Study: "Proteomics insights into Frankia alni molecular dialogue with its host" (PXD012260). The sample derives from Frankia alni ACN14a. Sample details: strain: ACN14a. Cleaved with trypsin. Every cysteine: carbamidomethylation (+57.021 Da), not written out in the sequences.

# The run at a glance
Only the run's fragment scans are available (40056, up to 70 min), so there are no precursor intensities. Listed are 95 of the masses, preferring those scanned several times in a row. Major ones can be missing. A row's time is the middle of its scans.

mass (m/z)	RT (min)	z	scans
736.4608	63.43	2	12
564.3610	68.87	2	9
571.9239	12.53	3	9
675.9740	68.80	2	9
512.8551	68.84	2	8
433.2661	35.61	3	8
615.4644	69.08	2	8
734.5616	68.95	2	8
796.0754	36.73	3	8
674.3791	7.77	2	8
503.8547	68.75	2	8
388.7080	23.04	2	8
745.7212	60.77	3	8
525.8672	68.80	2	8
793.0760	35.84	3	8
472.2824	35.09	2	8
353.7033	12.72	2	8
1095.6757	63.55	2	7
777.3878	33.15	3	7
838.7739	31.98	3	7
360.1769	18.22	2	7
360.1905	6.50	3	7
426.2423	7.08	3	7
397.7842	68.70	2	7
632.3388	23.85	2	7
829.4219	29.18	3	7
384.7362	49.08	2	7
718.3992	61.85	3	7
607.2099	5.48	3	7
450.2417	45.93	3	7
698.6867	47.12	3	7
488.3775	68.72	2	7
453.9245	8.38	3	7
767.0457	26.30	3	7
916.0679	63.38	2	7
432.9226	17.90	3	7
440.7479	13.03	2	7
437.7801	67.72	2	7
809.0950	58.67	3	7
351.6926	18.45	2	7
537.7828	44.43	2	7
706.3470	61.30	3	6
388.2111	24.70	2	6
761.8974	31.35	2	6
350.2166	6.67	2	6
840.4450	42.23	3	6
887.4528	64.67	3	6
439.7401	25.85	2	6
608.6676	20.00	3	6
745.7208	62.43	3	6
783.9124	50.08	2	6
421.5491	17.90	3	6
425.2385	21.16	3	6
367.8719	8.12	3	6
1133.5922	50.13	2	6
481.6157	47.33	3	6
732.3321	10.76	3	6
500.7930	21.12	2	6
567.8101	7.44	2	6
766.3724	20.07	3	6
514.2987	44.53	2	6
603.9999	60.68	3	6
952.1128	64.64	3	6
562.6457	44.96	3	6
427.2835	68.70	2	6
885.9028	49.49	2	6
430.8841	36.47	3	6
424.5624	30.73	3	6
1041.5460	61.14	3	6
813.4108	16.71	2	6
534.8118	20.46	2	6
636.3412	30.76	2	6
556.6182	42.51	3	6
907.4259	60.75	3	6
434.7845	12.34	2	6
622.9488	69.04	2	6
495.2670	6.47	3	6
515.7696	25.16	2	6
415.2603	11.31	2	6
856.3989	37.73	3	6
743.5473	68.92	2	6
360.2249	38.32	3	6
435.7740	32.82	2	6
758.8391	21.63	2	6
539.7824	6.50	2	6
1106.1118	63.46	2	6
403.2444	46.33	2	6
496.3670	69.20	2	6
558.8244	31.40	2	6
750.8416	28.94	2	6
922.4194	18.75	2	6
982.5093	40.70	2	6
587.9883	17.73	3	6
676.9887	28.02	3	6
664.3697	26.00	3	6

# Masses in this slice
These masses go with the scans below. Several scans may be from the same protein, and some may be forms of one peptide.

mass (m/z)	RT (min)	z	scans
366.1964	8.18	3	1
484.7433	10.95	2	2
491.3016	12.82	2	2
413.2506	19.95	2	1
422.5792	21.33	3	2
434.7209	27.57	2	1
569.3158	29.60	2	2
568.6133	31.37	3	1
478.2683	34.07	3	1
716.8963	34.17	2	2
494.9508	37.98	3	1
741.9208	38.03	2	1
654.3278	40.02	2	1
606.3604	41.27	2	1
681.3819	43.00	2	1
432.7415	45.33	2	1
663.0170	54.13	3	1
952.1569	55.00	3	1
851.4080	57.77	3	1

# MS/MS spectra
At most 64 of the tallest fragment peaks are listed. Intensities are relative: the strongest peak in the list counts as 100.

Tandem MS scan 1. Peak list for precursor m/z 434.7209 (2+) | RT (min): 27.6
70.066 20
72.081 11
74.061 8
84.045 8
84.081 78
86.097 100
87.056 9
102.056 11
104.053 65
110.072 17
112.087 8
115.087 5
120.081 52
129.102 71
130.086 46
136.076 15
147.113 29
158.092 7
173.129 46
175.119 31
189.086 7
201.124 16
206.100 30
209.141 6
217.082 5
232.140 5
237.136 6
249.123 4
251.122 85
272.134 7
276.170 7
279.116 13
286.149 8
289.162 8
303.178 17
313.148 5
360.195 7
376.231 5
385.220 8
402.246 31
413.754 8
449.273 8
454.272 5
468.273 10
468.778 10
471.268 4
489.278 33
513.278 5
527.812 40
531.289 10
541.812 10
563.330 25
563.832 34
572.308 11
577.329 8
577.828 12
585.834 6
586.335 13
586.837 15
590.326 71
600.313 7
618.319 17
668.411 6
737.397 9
Sequences that fit:
* MFTSVAGR: 99%
From: 3-ketoacyl-CoA reductase (fabG, Q0REB9)
Fragment ions: 175.119 y1; 232.140 y2; 303.178 y3; 402.246 y4; 489.278 y5; 590.326 y6; 737.397 y7; 279.116 b2; 158.092 y1-NH3; 286.149 y3-NH3; 385.220 y4-NH3; 471.268 y5-H2O; 360.195 y7-H2O(2+); 251.122 a2; 72.081 imm. V; 74.061 imm. T; 104.053 imm. M; 112.087 imm. R-NH3; 120.081 imm. F

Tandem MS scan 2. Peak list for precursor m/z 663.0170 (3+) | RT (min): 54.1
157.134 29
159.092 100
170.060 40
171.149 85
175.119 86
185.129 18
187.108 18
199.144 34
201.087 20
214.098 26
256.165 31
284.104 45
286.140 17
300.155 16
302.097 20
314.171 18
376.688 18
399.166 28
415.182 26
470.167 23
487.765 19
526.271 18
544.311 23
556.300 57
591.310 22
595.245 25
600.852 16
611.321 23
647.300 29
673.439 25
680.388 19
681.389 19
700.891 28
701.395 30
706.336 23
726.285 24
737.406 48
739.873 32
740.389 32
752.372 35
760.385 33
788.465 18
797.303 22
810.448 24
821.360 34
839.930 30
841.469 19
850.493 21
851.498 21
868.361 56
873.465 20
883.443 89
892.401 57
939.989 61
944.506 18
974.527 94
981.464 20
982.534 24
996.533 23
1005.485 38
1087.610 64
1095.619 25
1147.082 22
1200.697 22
Sequences that fit:
* WNADVAEILGEDKLTGVR via the M+1 peak: 90%
From: Thioredoxin reductase (trxB, Q0RAP6)
Fragment ions: 175.119 y1; 673.439 y6; 788.465 y7; 974.527 y9; 487.765 y9(2+); 1087.610 y10; 544.311 y10(2+); 1200.697 y11; 600.852 y11(2+); 700.891 y13(2+); 284.104 b2-NH3; 470.167 b4-NH3; 286.140 ADV internal; 300.155 VAE internal; 302.097 GED internal; 314.171 AEI internal; 415.182 DVAE internal; 159.092 imm. W; 701.395 y13(2+) isotope

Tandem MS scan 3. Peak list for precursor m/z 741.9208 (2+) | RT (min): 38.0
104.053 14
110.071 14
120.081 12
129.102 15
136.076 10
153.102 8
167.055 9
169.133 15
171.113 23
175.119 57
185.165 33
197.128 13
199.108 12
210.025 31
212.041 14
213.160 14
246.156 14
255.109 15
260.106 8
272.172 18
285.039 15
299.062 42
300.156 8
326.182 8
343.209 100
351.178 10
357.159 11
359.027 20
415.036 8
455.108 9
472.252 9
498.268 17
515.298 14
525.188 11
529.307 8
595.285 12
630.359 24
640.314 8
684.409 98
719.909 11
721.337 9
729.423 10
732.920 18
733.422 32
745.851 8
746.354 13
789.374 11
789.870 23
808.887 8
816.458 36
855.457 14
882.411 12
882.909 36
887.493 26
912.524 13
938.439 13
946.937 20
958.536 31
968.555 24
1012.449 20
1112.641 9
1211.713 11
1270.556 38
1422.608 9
Sequences that fit:
* DRVTVNAVLPGSVR: 99%
From: 3-ketoacyl-CoA reductase (fabG, Q0REB9)
Fragment ions: 175.119 y1; 515.298 y5; 912.524 y9; 1112.641 y11; 1211.713 y12; 684.409 y13(2+); 472.252 b4; 968.555 b9; 498.268 y5-NH3; 255.109 b2-NH3; 343.209 a3; 732.920 prec-H2O(2+)

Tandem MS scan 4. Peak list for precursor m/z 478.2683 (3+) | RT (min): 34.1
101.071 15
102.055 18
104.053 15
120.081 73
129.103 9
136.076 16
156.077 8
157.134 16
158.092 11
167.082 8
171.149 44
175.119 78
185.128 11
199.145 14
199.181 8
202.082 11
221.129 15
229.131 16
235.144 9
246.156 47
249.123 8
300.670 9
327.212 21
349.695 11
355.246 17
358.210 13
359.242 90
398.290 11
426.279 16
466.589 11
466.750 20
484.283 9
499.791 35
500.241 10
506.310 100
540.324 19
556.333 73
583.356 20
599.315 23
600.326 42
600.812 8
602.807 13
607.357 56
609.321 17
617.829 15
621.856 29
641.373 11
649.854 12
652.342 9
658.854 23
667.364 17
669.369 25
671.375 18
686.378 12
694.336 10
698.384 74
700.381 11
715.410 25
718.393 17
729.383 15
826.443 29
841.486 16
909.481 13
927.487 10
Sequences that fit:
* VVRVEDQTFLAR: 99%
From: Thioredoxin reductase (trxB, Q0RAP6)
Fragment ions: 175.119 y1; 246.156 y2; 359.242 y3; 506.310 y4; 607.357 y5; 617.829 y10(2+); 667.364 y11(2+); 199.145 b2; 355.246 b3; 583.356 b5; 698.384 b6; 349.695 b6(2+); 826.443 b7; 927.487 b8; 158.092 y1-NH3; 229.131 y2-NH3; 718.393 y6-NH3; 609.321 y10-NH3(2+); 658.854 y11-NH3(2+); 909.481 b8-H2O; 171.149 a2; 157.134 LA-CO internal; 185.128 LA internal; 221.129 TF-CO internal; 249.123 TF internal; 101.071 imm. Q; 102.055 imm. E; 120.081 imm. F

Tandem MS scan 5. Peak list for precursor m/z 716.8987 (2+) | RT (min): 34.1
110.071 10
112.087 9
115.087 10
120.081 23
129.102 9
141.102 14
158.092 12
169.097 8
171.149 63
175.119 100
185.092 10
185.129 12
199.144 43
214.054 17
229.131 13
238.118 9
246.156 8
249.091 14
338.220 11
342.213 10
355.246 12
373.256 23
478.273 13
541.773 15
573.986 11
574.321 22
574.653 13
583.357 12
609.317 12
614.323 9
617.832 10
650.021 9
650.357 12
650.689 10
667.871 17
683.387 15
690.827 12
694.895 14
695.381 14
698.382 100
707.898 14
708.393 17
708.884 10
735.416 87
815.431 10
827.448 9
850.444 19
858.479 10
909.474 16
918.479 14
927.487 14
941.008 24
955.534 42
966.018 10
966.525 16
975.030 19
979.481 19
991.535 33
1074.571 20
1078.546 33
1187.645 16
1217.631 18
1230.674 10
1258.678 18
Same neutral mass as scan 4, at another charge and at about the same time. The peaks in common include that scan's b2, b3, b5, b6, b8, y1, y2 and y10(2+).
Sequences that fit:
* VVRVEDQTFLAR: 99%
From: Thioredoxin reductase (trxB, Q0RAP6)
Fragment ions: 175.119 y1; 246.156 y2; 735.416 y6; 850.444 y7; 979.481 y8; 1078.546 y9; 617.832 y10(2+); 199.144 b2; 355.246 b3; 583.357 b5; 698.382 b6; 927.487 b8; 1074.571 b9; 1187.645 b10; 1258.678 b11; 158.092 y1-NH3; 229.131 y2-NH3; 342.213 y3-NH3; 1217.631 y10-NH3; 609.317 y10-NH3(2+); 338.220 b3-NH3; 909.474 b8-H2O; 171.149 a2; 707.898 prec-H2O(2+); 708.393 prec-NH3(2+); 185.129 LA internal; 112.087 imm. R-NH3; 120.081 imm. F

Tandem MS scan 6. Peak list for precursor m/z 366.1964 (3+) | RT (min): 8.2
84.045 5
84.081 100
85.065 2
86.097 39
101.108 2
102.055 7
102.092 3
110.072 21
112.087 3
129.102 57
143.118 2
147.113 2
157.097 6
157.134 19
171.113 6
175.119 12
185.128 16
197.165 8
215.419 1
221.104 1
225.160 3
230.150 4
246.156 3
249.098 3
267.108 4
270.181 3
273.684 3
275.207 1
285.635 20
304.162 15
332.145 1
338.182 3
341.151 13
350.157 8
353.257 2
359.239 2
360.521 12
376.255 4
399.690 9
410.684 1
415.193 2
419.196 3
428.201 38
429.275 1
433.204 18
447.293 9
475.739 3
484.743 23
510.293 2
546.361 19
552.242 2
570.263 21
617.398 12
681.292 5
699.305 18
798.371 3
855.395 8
Sequences that fit:
* KLGVEHEER: 99%
From: Thioredoxin reductase (trxB, Q0RAP6)
Fragment ions: 175.119 y1; 304.162 y2; 433.204 y3; 570.263 y4; 285.635 y4(2+); 699.305 y5; 350.157 y5(2+); 798.371 y6; 399.690 y6(2+); 855.395 y7; 428.201 y7(2+); 484.743 y8(2+); 415.193 y3-H2O; 681.292 y5-H2O; 341.151 y5-H2O(2+); 419.196 y7-H2O(2+); 475.739 y8-H2O(2+); 225.160 b2-NH3; 510.293 b5-NH3; 101.108 a1; 360.521 prec-NH3(3+); 129.102 GV-CO internal; 143.118 LG-CO internal; 157.097 GV internal; 171.113 LG internal; 249.098 EH-H2O internal; 267.108 EH internal; 270.181 LGV internal; 84.045 imm. E-H2O; 84.081 imm. K-NH3; 86.097 imm. L/I; 102.055 imm. E; 110.072 imm. H; 112.087 imm. R-NH3

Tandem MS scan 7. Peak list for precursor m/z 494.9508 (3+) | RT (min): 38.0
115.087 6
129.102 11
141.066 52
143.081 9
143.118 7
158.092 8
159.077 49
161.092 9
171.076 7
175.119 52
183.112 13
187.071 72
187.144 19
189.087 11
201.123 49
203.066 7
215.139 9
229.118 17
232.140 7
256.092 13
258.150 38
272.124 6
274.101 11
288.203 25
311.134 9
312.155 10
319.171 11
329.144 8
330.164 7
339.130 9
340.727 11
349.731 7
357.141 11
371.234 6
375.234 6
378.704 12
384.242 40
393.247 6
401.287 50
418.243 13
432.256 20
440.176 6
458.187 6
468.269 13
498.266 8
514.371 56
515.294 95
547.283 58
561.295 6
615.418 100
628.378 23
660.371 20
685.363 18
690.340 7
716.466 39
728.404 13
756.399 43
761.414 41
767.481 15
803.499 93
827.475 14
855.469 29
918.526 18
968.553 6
Same neutral mass as scan 3, in a different charge state and at about the same time. The peaks in common include that scan's b9, y1 and y5.
Sequences that fit:
* DRVTVNAVLPGSVR: 90%
From: 3-ketoacyl-CoA reductase (fabG, Q0REB9)
Fragment ions: 175.119 y1; 418.243 y4; 515.294 y5; 258.150 y5(2+); 628.378 y6; 685.363 b6; 756.399 b7; 378.704 b7(2+); 855.469 b8; 968.553 b9; 158.092 y1-NH3; 498.266 y5-NH3; 728.404 a7; 827.475 a8
Apparently also in the isolation window: ADSTTLLIR, charge 2, m/z 495.29; its peaks: 187.071 b2; 274.101 b3; 288.203 y2; 401.287 y3; 514.371 y4; 615.418 y5; 716.466 y6; 803.499 y7; 918.526 y8

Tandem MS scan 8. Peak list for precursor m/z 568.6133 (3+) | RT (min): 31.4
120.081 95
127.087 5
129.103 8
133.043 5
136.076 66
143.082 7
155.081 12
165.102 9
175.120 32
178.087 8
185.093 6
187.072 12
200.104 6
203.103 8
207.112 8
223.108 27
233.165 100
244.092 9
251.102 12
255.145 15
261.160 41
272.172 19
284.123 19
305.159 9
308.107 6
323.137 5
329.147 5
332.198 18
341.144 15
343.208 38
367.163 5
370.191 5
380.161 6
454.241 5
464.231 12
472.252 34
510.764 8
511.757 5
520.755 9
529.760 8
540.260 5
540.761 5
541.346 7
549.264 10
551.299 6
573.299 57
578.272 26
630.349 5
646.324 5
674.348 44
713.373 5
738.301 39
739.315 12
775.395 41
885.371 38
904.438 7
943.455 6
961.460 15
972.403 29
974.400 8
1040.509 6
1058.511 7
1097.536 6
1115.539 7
Sequences that fit:
* FIAAGEGPGETTTEAPR: 99%
From: Thioredoxin reductase (trxB, Q0RAP6)
Fragment ions: 175.120 y1; 272.172 y2; 343.208 y3; 472.252 y4; 573.299 y5; 674.348 y6; 775.395 y7; 904.438 y8; 961.460 y9; 1058.511 y10; 529.760 y10(2+); 1115.539 y11; 261.160 b2; 332.198 b3; 646.324 b7; 255.145 y2-NH3; 454.241 y4-H2O; 943.455 y9-H2O; 1040.509 y10-H2O; 520.755 y10-H2O(2+); 549.264 y11-H2O(2+); 233.165 a2; 127.087 GP-CO internal; 143.082 AA internal; 155.081 GP internal; 185.093 TT-H2O internal; 187.072 GE internal; 200.104 AAG internal; 203.103 TT internal; 244.092 GEG internal; 284.123 EGP internal; 329.147 AAGE internal; 341.144 GEGP internal; 120.081 imm. F
Apparently also in the isolation window: YSFCNGMTR, charge 2, m/z 568.24; its peaks: 251.102 b2; 464.231 y4; 578.272 y5; 738.301 y6; 885.371 y7; 972.403 y8

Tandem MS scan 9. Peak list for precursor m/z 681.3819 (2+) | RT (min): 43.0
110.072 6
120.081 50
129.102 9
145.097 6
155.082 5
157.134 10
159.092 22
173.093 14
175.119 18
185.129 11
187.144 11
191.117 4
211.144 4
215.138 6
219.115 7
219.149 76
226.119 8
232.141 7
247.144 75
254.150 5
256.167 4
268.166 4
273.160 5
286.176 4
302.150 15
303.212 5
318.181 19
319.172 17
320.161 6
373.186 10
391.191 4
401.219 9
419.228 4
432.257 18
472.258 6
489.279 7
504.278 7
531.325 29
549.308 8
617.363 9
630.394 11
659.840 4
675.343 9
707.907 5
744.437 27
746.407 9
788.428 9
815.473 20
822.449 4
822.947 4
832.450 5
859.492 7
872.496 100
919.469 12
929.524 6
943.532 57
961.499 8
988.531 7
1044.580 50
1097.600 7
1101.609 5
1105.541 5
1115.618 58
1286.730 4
Sequences that fit:
* VFATAGANVVLSGR: 99%
From: 3-ketoacyl-CoA reductase (fabG, Q0REB9)
Fragment ions: 175.119 y1; 232.141 y2; 319.172 y3; 432.257 y4; 531.325 y5; 630.394 y6; 744.437 y7; 815.473 y8; 872.496 y9; 943.532 y10; 1044.580 y11; 1115.618 y12; 247.144 b2; 318.181 b3; 419.228 b4; 302.150 y3-NH3; 1097.600 y12-H2O; 549.308 y12-H2O(2+); 401.219 b4-H2O; 472.258 b5-H2O; 219.149 a2; 145.097 AT-CO internal; 155.082 AT-H2O internal; 173.093 AT internal; 191.117 FA-CO internal; 219.115 FA internal; 320.161 FAT internal; 120.081 imm. F
Apparently also in the isolation window: LATLNDKGKLEIELTVER, charge 3, m/z 681.39; its peaks: 185.129 b2; 286.176 b3; 504.278 y4; 617.363 y5; 746.407 y6; 859.492 y7; 988.531 y8; 1101.609 y9; 1286.730 y11

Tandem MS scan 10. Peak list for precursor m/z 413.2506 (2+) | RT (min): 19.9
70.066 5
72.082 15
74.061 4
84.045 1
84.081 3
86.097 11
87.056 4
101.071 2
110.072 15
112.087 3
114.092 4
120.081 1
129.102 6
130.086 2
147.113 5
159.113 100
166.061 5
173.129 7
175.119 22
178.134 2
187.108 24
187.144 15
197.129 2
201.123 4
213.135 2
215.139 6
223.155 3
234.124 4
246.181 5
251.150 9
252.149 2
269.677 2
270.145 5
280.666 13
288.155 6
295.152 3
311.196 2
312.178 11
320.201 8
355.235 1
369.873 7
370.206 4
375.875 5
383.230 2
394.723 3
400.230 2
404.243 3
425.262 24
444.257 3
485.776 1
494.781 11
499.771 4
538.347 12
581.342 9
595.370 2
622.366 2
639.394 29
Sequences that fit:
* SVTLIHR: 99%
From: Thioredoxin reductase (trxB, Q0RAP6)
Fragment ions: 175.119 y1; 312.178 y2; 425.262 y3; 538.347 y4; 269.677 y4(2+); 639.394 y5; 320.201 y5(2+); 187.108 b2; 288.155 b3; 295.152 y2-NH3; 622.366 y5-NH3; 311.196 y5-H2O(2+); 270.145 b3-H2O; 383.230 b4-H2O; 159.113 a2; 404.243 prec-H2O(2+); 173.129 VT-CO internal; 187.144 TL-CO internal; 197.129 TL-H2O internal; 201.123 VT internal; 215.139 TL internal; 223.155 IH-CO internal; 251.150 IH internal; 72.082 imm. V; 74.061 imm. T; 86.097 imm. L/I; 110.072 imm. H; 112.087 imm. R-NH3

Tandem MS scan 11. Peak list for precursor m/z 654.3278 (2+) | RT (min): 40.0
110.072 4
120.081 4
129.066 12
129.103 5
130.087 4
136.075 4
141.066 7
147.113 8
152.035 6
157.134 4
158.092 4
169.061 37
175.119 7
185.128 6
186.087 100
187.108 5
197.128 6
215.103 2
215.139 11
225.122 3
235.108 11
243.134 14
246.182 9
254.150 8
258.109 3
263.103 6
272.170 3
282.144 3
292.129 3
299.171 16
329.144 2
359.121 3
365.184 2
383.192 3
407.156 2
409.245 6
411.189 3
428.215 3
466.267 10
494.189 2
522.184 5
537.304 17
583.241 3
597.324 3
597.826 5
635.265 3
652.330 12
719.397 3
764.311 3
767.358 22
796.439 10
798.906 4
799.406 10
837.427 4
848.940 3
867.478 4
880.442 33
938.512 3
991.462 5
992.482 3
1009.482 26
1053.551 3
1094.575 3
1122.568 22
Sequences that fit:
* GQLELDDAGYVK: 99%
From: Thioredoxin reductase (trxB, Q0RAP6)
Fragment ions: 147.113 y1; 246.182 y2; 409.245 y3; 466.267 y4; 537.304 y5; 652.330 y6; 767.358 y7; 880.442 y8; 1009.482 y9; 1122.568 y10; 186.087 b2; 299.171 b3; 428.215 b4; 129.103 y1-H2O; 130.087 y1-NH3; 169.061 b2-NH3; 282.144 b3-NH3; 411.189 b4-NH3; 158.092 a2; 129.066 AG internal; 215.139 LE-CO internal; 225.122 LE-H2O internal; 243.134 LE internal; 292.129 AGY internal; 359.121 DDAG internal; 407.156 DAGY internal; 136.075 imm. Y

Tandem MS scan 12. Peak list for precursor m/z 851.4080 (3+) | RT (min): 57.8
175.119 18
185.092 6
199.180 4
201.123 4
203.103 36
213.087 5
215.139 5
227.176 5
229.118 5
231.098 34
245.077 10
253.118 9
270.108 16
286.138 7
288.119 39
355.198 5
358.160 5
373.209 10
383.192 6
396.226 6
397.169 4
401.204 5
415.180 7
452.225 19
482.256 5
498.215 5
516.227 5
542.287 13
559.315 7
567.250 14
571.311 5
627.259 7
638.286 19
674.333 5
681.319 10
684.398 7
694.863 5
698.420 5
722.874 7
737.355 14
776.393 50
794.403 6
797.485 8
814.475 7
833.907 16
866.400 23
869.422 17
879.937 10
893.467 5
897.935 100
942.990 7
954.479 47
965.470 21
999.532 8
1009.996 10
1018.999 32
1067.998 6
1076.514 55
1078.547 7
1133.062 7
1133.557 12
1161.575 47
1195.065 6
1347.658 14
Sequences that fit:
* TEGLDELGADYLNSMEAAIPMRR: 98%
From: 3-ketoacyl-CoA reductase (fabG, Q0REB9)
Fragment ions: 175.119 y1; 559.315 y4; 814.475 y7; 694.863 y12(2+); 776.393 y13(2+); 833.907 y14(2+); 869.422 y15(2+); 897.935 y16(2+); 954.479 y17(2+); 1018.999 y18(2+); 1076.514 y19(2+); 1133.062 y20(2+); 231.098 b2; 288.119 b3; 401.204 b4; 516.227 b5; 542.287 y4-NH3; 1009.996 y18-H2O(2+); 1067.998 y19-NH3(2+); 213.087 b2-H2O; 270.108 b3-H2O; 383.192 b4-H2O; 498.215 b5-H2O; 627.259 b6-H2O; 203.103 a2; 373.209 a4; 201.123 LD-CO internal; 229.118 LD internal; 245.077 DE internal; 286.138 GLD internal; 358.160 LDE internal; 415.180 EGLD internal; 1133.557 y20(2+) isotope

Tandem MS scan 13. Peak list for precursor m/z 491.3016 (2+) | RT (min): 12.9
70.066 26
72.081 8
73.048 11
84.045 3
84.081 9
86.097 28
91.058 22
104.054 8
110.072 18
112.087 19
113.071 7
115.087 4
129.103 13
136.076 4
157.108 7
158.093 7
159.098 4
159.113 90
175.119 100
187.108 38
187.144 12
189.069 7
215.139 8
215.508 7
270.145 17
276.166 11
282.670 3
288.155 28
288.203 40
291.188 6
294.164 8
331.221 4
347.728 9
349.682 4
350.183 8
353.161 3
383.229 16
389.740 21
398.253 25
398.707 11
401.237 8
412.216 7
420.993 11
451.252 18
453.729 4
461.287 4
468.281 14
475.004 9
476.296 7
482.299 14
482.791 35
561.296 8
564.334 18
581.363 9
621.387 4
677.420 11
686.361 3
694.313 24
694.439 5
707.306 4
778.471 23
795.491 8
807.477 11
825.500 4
Against scan 10, the neutral mass is about 156.10 Da heavier. Shared peaks include that scan's b2, b3 and y1. Moved by the same mass, divided by the ion's charge: that scan's y2 to 468.281 (y3 here), y3 to 581.363 (y4 here), y4 to 694.439 (y5 here), y4(2+) to 347.728 (y5(2+) here), y5 to 795.491 (y6 here).
Sequences that fit:
* SVTLIHRR: 99%
From: Thioredoxin reductase (trxB, Q0RAP6)
Fragment ions: 175.119 y1; 331.221 y2; 468.281 y3; 581.363 y4; 291.188 y4(2+); 694.439 y5; 347.728 y5(2+); 795.491 y6; 398.253 y6(2+); 187.108 b2; 288.155 b3; 401.237 b4; 807.477 b7; 157.108 y1-H2O; 158.093 y1-NH3; 451.252 y3-NH3; 564.334 y4-NH3; 282.670 y4-NH3(2+); 677.420 y5-NH3; 778.471 y6-NH3; 389.740 y6-NH3(2+); 270.145 b3-H2O; 383.229 b4-H2O; 159.113 a2; 482.299 prec-H2O(2+); 482.791 prec-NH3(2+); 187.144 TL-CO internal; 215.139 TL internal; 72.081 imm. V; 86.097 imm. L/I; 110.072 imm. H; 112.087 imm. R-NH3

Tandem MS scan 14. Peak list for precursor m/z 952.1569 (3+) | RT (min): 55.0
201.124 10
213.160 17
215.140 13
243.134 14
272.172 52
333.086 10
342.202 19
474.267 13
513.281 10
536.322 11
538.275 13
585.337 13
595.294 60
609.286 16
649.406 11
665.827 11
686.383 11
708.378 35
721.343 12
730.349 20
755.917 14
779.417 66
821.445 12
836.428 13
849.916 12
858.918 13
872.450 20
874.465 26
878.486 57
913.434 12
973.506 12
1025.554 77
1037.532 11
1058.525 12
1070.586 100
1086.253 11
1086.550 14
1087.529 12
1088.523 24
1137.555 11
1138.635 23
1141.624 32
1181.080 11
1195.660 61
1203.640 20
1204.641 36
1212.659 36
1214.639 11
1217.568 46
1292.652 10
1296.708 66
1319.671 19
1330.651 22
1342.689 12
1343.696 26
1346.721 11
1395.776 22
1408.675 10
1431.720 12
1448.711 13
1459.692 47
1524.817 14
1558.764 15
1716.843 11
Sequences that fit:
* LRDTVTGETDELEVTGLFVAIGHEPR: 99%
From: Thioredoxin reductase (trxB, Q0RAP6)
Fragment ions: 272.172 y2; 538.275 y4; 595.294 y5; 708.378 y6; 779.417 y7; 878.486 y8; 1025.554 y9; 513.281 y9(2+); 1138.635 y10; 1195.660 y11; 1296.708 y12; 1395.776 y13; 1524.817 y14; 585.337 b5; 686.383 b6; 872.450 b8; 1088.523 b10; 1217.568 b11; 609.286 b11(2+); 1330.651 b12; 665.827 b12(2+); 1459.692 b13; 730.349 b13(2+); 1558.764 b14; 1716.843 b16; 858.918 b16(2+); 721.343 b13-H2O(2+); 849.916 b16-H2O(2+); 201.124 TV internal; 215.140 EL-CO internal; 243.134 EL internal; 342.202 LEV internal

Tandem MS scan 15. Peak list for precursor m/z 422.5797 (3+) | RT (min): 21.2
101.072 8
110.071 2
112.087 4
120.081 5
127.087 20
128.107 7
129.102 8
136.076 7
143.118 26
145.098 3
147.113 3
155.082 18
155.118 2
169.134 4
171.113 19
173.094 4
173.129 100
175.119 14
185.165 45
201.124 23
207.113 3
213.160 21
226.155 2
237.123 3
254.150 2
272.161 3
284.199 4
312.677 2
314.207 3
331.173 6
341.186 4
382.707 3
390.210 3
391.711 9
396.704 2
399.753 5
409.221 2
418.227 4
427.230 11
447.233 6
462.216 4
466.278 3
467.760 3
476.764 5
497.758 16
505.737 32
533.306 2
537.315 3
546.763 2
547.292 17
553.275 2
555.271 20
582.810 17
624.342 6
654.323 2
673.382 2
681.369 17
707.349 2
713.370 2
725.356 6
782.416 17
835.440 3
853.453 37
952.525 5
Sequences that fit:
* TVIVATGSAYRK: 99%
From: Thioredoxin reductase (trxB, Q0RAP6)
Fragment ions: 147.113 y1; 466.278 y3; 537.315 y4; 624.342 y5; 312.677 y5(2+); 681.369 y6; 341.186 y6(2+); 782.416 y7; 391.711 y7(2+); 853.453 y8; 427.230 y8(2+); 952.525 y9; 476.764 y9(2+); 533.306 y10(2+); 201.124 b2; 314.207 b3; 129.102 y1-H2O; 382.707 y7-H2O(2+); 835.440 y8-H2O; 418.227 y8-H2O(2+); 467.760 y9-H2O(2+); 173.129 a2; 143.118 VA-CO internal; 145.098 AT-CO internal; 155.082 AT-H2O internal; 171.113 VA internal; 173.094 AT internal; 185.165 VI-CO internal; 213.160 VI internal; 254.150 VAT-H2O internal; 272.161 VAT internal; 284.199 IVA internal; 112.087 imm. R-NH3; 136.076 imm. Y

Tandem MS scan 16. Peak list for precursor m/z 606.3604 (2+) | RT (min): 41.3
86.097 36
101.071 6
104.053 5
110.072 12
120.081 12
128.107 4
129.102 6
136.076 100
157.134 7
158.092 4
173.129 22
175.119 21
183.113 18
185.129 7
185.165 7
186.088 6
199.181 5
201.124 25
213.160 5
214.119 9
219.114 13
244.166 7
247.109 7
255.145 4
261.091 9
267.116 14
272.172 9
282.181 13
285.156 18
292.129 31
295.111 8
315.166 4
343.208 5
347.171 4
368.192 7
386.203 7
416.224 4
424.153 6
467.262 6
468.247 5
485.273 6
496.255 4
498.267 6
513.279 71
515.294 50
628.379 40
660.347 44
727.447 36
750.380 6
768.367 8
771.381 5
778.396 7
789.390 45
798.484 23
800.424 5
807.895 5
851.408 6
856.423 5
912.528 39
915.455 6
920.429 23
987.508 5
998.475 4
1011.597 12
Relative to scan 3, this peptide measures about 271.12 Da lighter. Shared peaks include that scan's y1, y5 and y9.
Sequences that fit:
* VTVNAVLPGSVR: 99%
From: 3-ketoacyl-CoA reductase (fabG, Q0REB9)
Fragment ions: 175.119 y1; 515.294 y5; 628.379 y6; 727.447 y7; 798.484 y8; 912.528 y9; 1011.597 y10; 201.124 b2; 485.273 b5; 158.092 y1-NH3; 343.208 y3-H2O; 498.267 y5-NH3; 183.113 b2-H2O; 282.181 b3-H2O; 467.262 b5-H2O; 468.247 b5-NH3; 173.129 a2; 285.156 VNA internal; 315.166 TVN internal; 386.203 TVNA internal; 86.097 imm. L/I
Apparently also in the isolation window: GAYMEFPGSPR, charge 2, m/z 606.28; its peaks: 272.172 y2; 292.129 b3; 416.224 y4; 513.279 y5; 660.347 y6; 789.390 y7; 920.429 y8

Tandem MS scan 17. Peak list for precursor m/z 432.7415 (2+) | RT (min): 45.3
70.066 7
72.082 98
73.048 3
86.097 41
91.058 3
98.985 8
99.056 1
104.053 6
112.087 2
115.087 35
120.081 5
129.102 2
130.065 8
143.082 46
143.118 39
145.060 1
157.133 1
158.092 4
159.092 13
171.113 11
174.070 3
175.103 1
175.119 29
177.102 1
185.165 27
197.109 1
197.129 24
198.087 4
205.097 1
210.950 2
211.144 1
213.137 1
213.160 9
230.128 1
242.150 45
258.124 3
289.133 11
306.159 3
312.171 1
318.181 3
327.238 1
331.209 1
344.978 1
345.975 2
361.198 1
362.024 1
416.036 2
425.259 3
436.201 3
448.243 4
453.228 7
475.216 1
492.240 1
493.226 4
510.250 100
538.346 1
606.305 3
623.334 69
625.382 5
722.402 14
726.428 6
Sequences that fit:
* AAVLGFMR: 99%
From: 3-ketoacyl-CoA reductase (fabG, Q0REB9)
Fragment ions: 175.119 y1; 306.159 y2; 453.228 y3; 510.250 y4; 623.334 y5; 312.171 y5(2+); 722.402 y6; 143.082 b2; 242.150 b3; 158.092 y1-NH3; 289.133 y2-NH3; 436.201 y3-NH3; 492.240 y4-H2O; 493.226 y4-NH3; 606.305 y5-NH3; 115.087 a2; 177.102 GF-CO internal; 185.165 VL-CO internal; 205.097 GF internal; 213.160 VL internal; 318.181 LGF internal; 72.082 imm. V; 86.097 imm. L/I; 104.053 imm. M; 112.087 imm. R-NH3; 120.081 imm. F
Apparently also in the isolation window: GLGSAWTSLHLR, charge 3, m/z 433.24; its peaks: 171.113 b2; 425.259 y3; 538.346 y4; 625.382 y5; 726.428 y6

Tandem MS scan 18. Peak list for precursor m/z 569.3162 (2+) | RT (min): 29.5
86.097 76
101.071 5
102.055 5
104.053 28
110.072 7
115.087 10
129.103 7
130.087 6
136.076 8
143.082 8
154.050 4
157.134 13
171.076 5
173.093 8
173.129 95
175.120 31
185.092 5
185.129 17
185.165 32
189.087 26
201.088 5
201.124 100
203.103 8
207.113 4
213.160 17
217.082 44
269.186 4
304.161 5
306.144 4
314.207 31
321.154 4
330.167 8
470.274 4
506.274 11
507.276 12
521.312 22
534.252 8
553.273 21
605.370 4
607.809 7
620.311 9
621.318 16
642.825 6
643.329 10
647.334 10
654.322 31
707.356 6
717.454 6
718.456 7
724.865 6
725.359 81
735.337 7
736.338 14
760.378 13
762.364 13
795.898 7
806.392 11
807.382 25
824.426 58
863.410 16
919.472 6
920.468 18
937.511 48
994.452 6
Against scan 15, this peptide measures about 128.10 Da lighter. The peaks in common include that scan's b2 and b3. Shifted by that mass: scan 15's y6 to 553.273 (y5 here), y7 to 654.322 (y6 here), y8 to 725.359 (y7 here), y9 to 824.426 (y8 here).
Sequences that fit:
* TVIVATGSAYR: 99%
From: Thioredoxin reductase (trxB, Q0RAP6)
Fragment ions: 175.120 y1; 553.273 y5; 654.322 y6; 725.359 y7; 824.426 y8; 937.511 y9; 201.124 b2; 314.207 b3; 321.154 y2-NH3; 173.129 a2; 173.093 AT internal; 185.165 VI-CO internal; 213.160 VI internal; 86.097 imm. L/I; 136.076 imm. Y

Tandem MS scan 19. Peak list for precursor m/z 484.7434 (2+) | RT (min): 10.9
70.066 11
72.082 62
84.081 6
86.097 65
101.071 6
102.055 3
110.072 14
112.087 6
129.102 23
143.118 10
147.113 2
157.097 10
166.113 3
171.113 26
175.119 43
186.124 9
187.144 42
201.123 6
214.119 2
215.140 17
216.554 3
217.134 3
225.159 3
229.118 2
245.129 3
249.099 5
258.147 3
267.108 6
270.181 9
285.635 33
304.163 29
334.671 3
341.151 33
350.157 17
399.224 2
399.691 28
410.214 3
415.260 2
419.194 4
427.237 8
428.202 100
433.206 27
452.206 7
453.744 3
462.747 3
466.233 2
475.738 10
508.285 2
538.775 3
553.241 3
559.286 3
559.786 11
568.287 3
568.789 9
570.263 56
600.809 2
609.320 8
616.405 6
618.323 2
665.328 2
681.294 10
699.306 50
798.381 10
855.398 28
Compared with scan 6, this peptide measures about 128.10 Da lighter. Recurring here: that scan's y4, y4(2+), y5, y5(2+), y6, y6(2+), y7 and y7(2+).
Sequences that fit:
* LGVEHEER: 99%
From: Thioredoxin reductase (trxB, Q0RAP6)
Fragment ions: 175.119 y1; 304.163 y2; 433.206 y3; 570.263 y4; 285.635 y4(2+); 699.306 y5; 350.157 y5(2+); 798.381 y6; 399.691 y6(2+); 855.398 y7; 428.202 y7(2+); 171.113 b2; 270.181 b3; 399.224 b4; 665.328 b6; 553.241 y4-NH3; 681.294 y5-H2O; 341.151 y5-H2O(2+); 419.194 y7-H2O(2+); 143.118 a2; 475.738 prec-H2O(2+); 129.102 GV-CO internal; 157.097 GV internal; 201.123 VE-CO internal; 229.118 VE internal; 249.099 EH-H2O internal; 267.108 EH internal; 72.082 imm. V; 86.097 imm. L/I; 102.055 imm. E; 110.072 imm. H; 112.087 imm. R-NH3

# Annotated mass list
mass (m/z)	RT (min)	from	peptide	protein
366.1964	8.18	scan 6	KLGVEHEER	trxB
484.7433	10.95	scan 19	LGVEHEER	trxB
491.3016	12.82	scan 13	SVTLIHRR	trxB
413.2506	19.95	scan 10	SVTLIHR	trxB
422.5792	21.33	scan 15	TVIVATGSAYRK	trxB
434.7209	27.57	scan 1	MFTSVAGR	fabG
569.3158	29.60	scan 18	TVIVATGSAYR	trxB
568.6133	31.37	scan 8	FIAAGEGPGETTTEAPR	trxB
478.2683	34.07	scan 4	VVRVEDQTFLAR	trxB
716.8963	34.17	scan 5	VVRVEDQTFLAR	trxB
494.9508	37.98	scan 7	DRVTVNAVLPGSVR	fabG
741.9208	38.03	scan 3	DRVTVNAVLPGSVR	fabG
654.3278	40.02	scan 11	GQLELDDAGYVK	trxB
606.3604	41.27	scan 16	VTVNAVLPGSVR	fabG
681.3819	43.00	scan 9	VFATAGANVVLSGR	fabG
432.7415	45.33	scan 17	AAVLGFMR	fabG
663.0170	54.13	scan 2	WNADVAEILGEDKLTGVR via the M+1 peak	trxB
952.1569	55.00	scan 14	LRDTVTGETDELEVTGLFVAIGHEPR	trxB
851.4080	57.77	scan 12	TEGLDELGADYLNSMEAAIPMRR	fabG

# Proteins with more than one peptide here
- Scans 1, 3, 7, 9, 12, 16 and 17: 6 peptides of 3-ketoacyl-CoA reductase (fabG, Q0REB9). These scans cover residues 14-21, 39-52, 176-183 and 192-228 of its 273 residues.
- Scans 2, 4, 5, 6, 8, 10, 11, 13, 14, 15, 18 and 19: 11 peptides of Thioredoxin reductase (trxB, Q0RAP6). These scans cover residues 92-123, 167-174, 197-240, 246-257 and 301-317 of its 326 residues.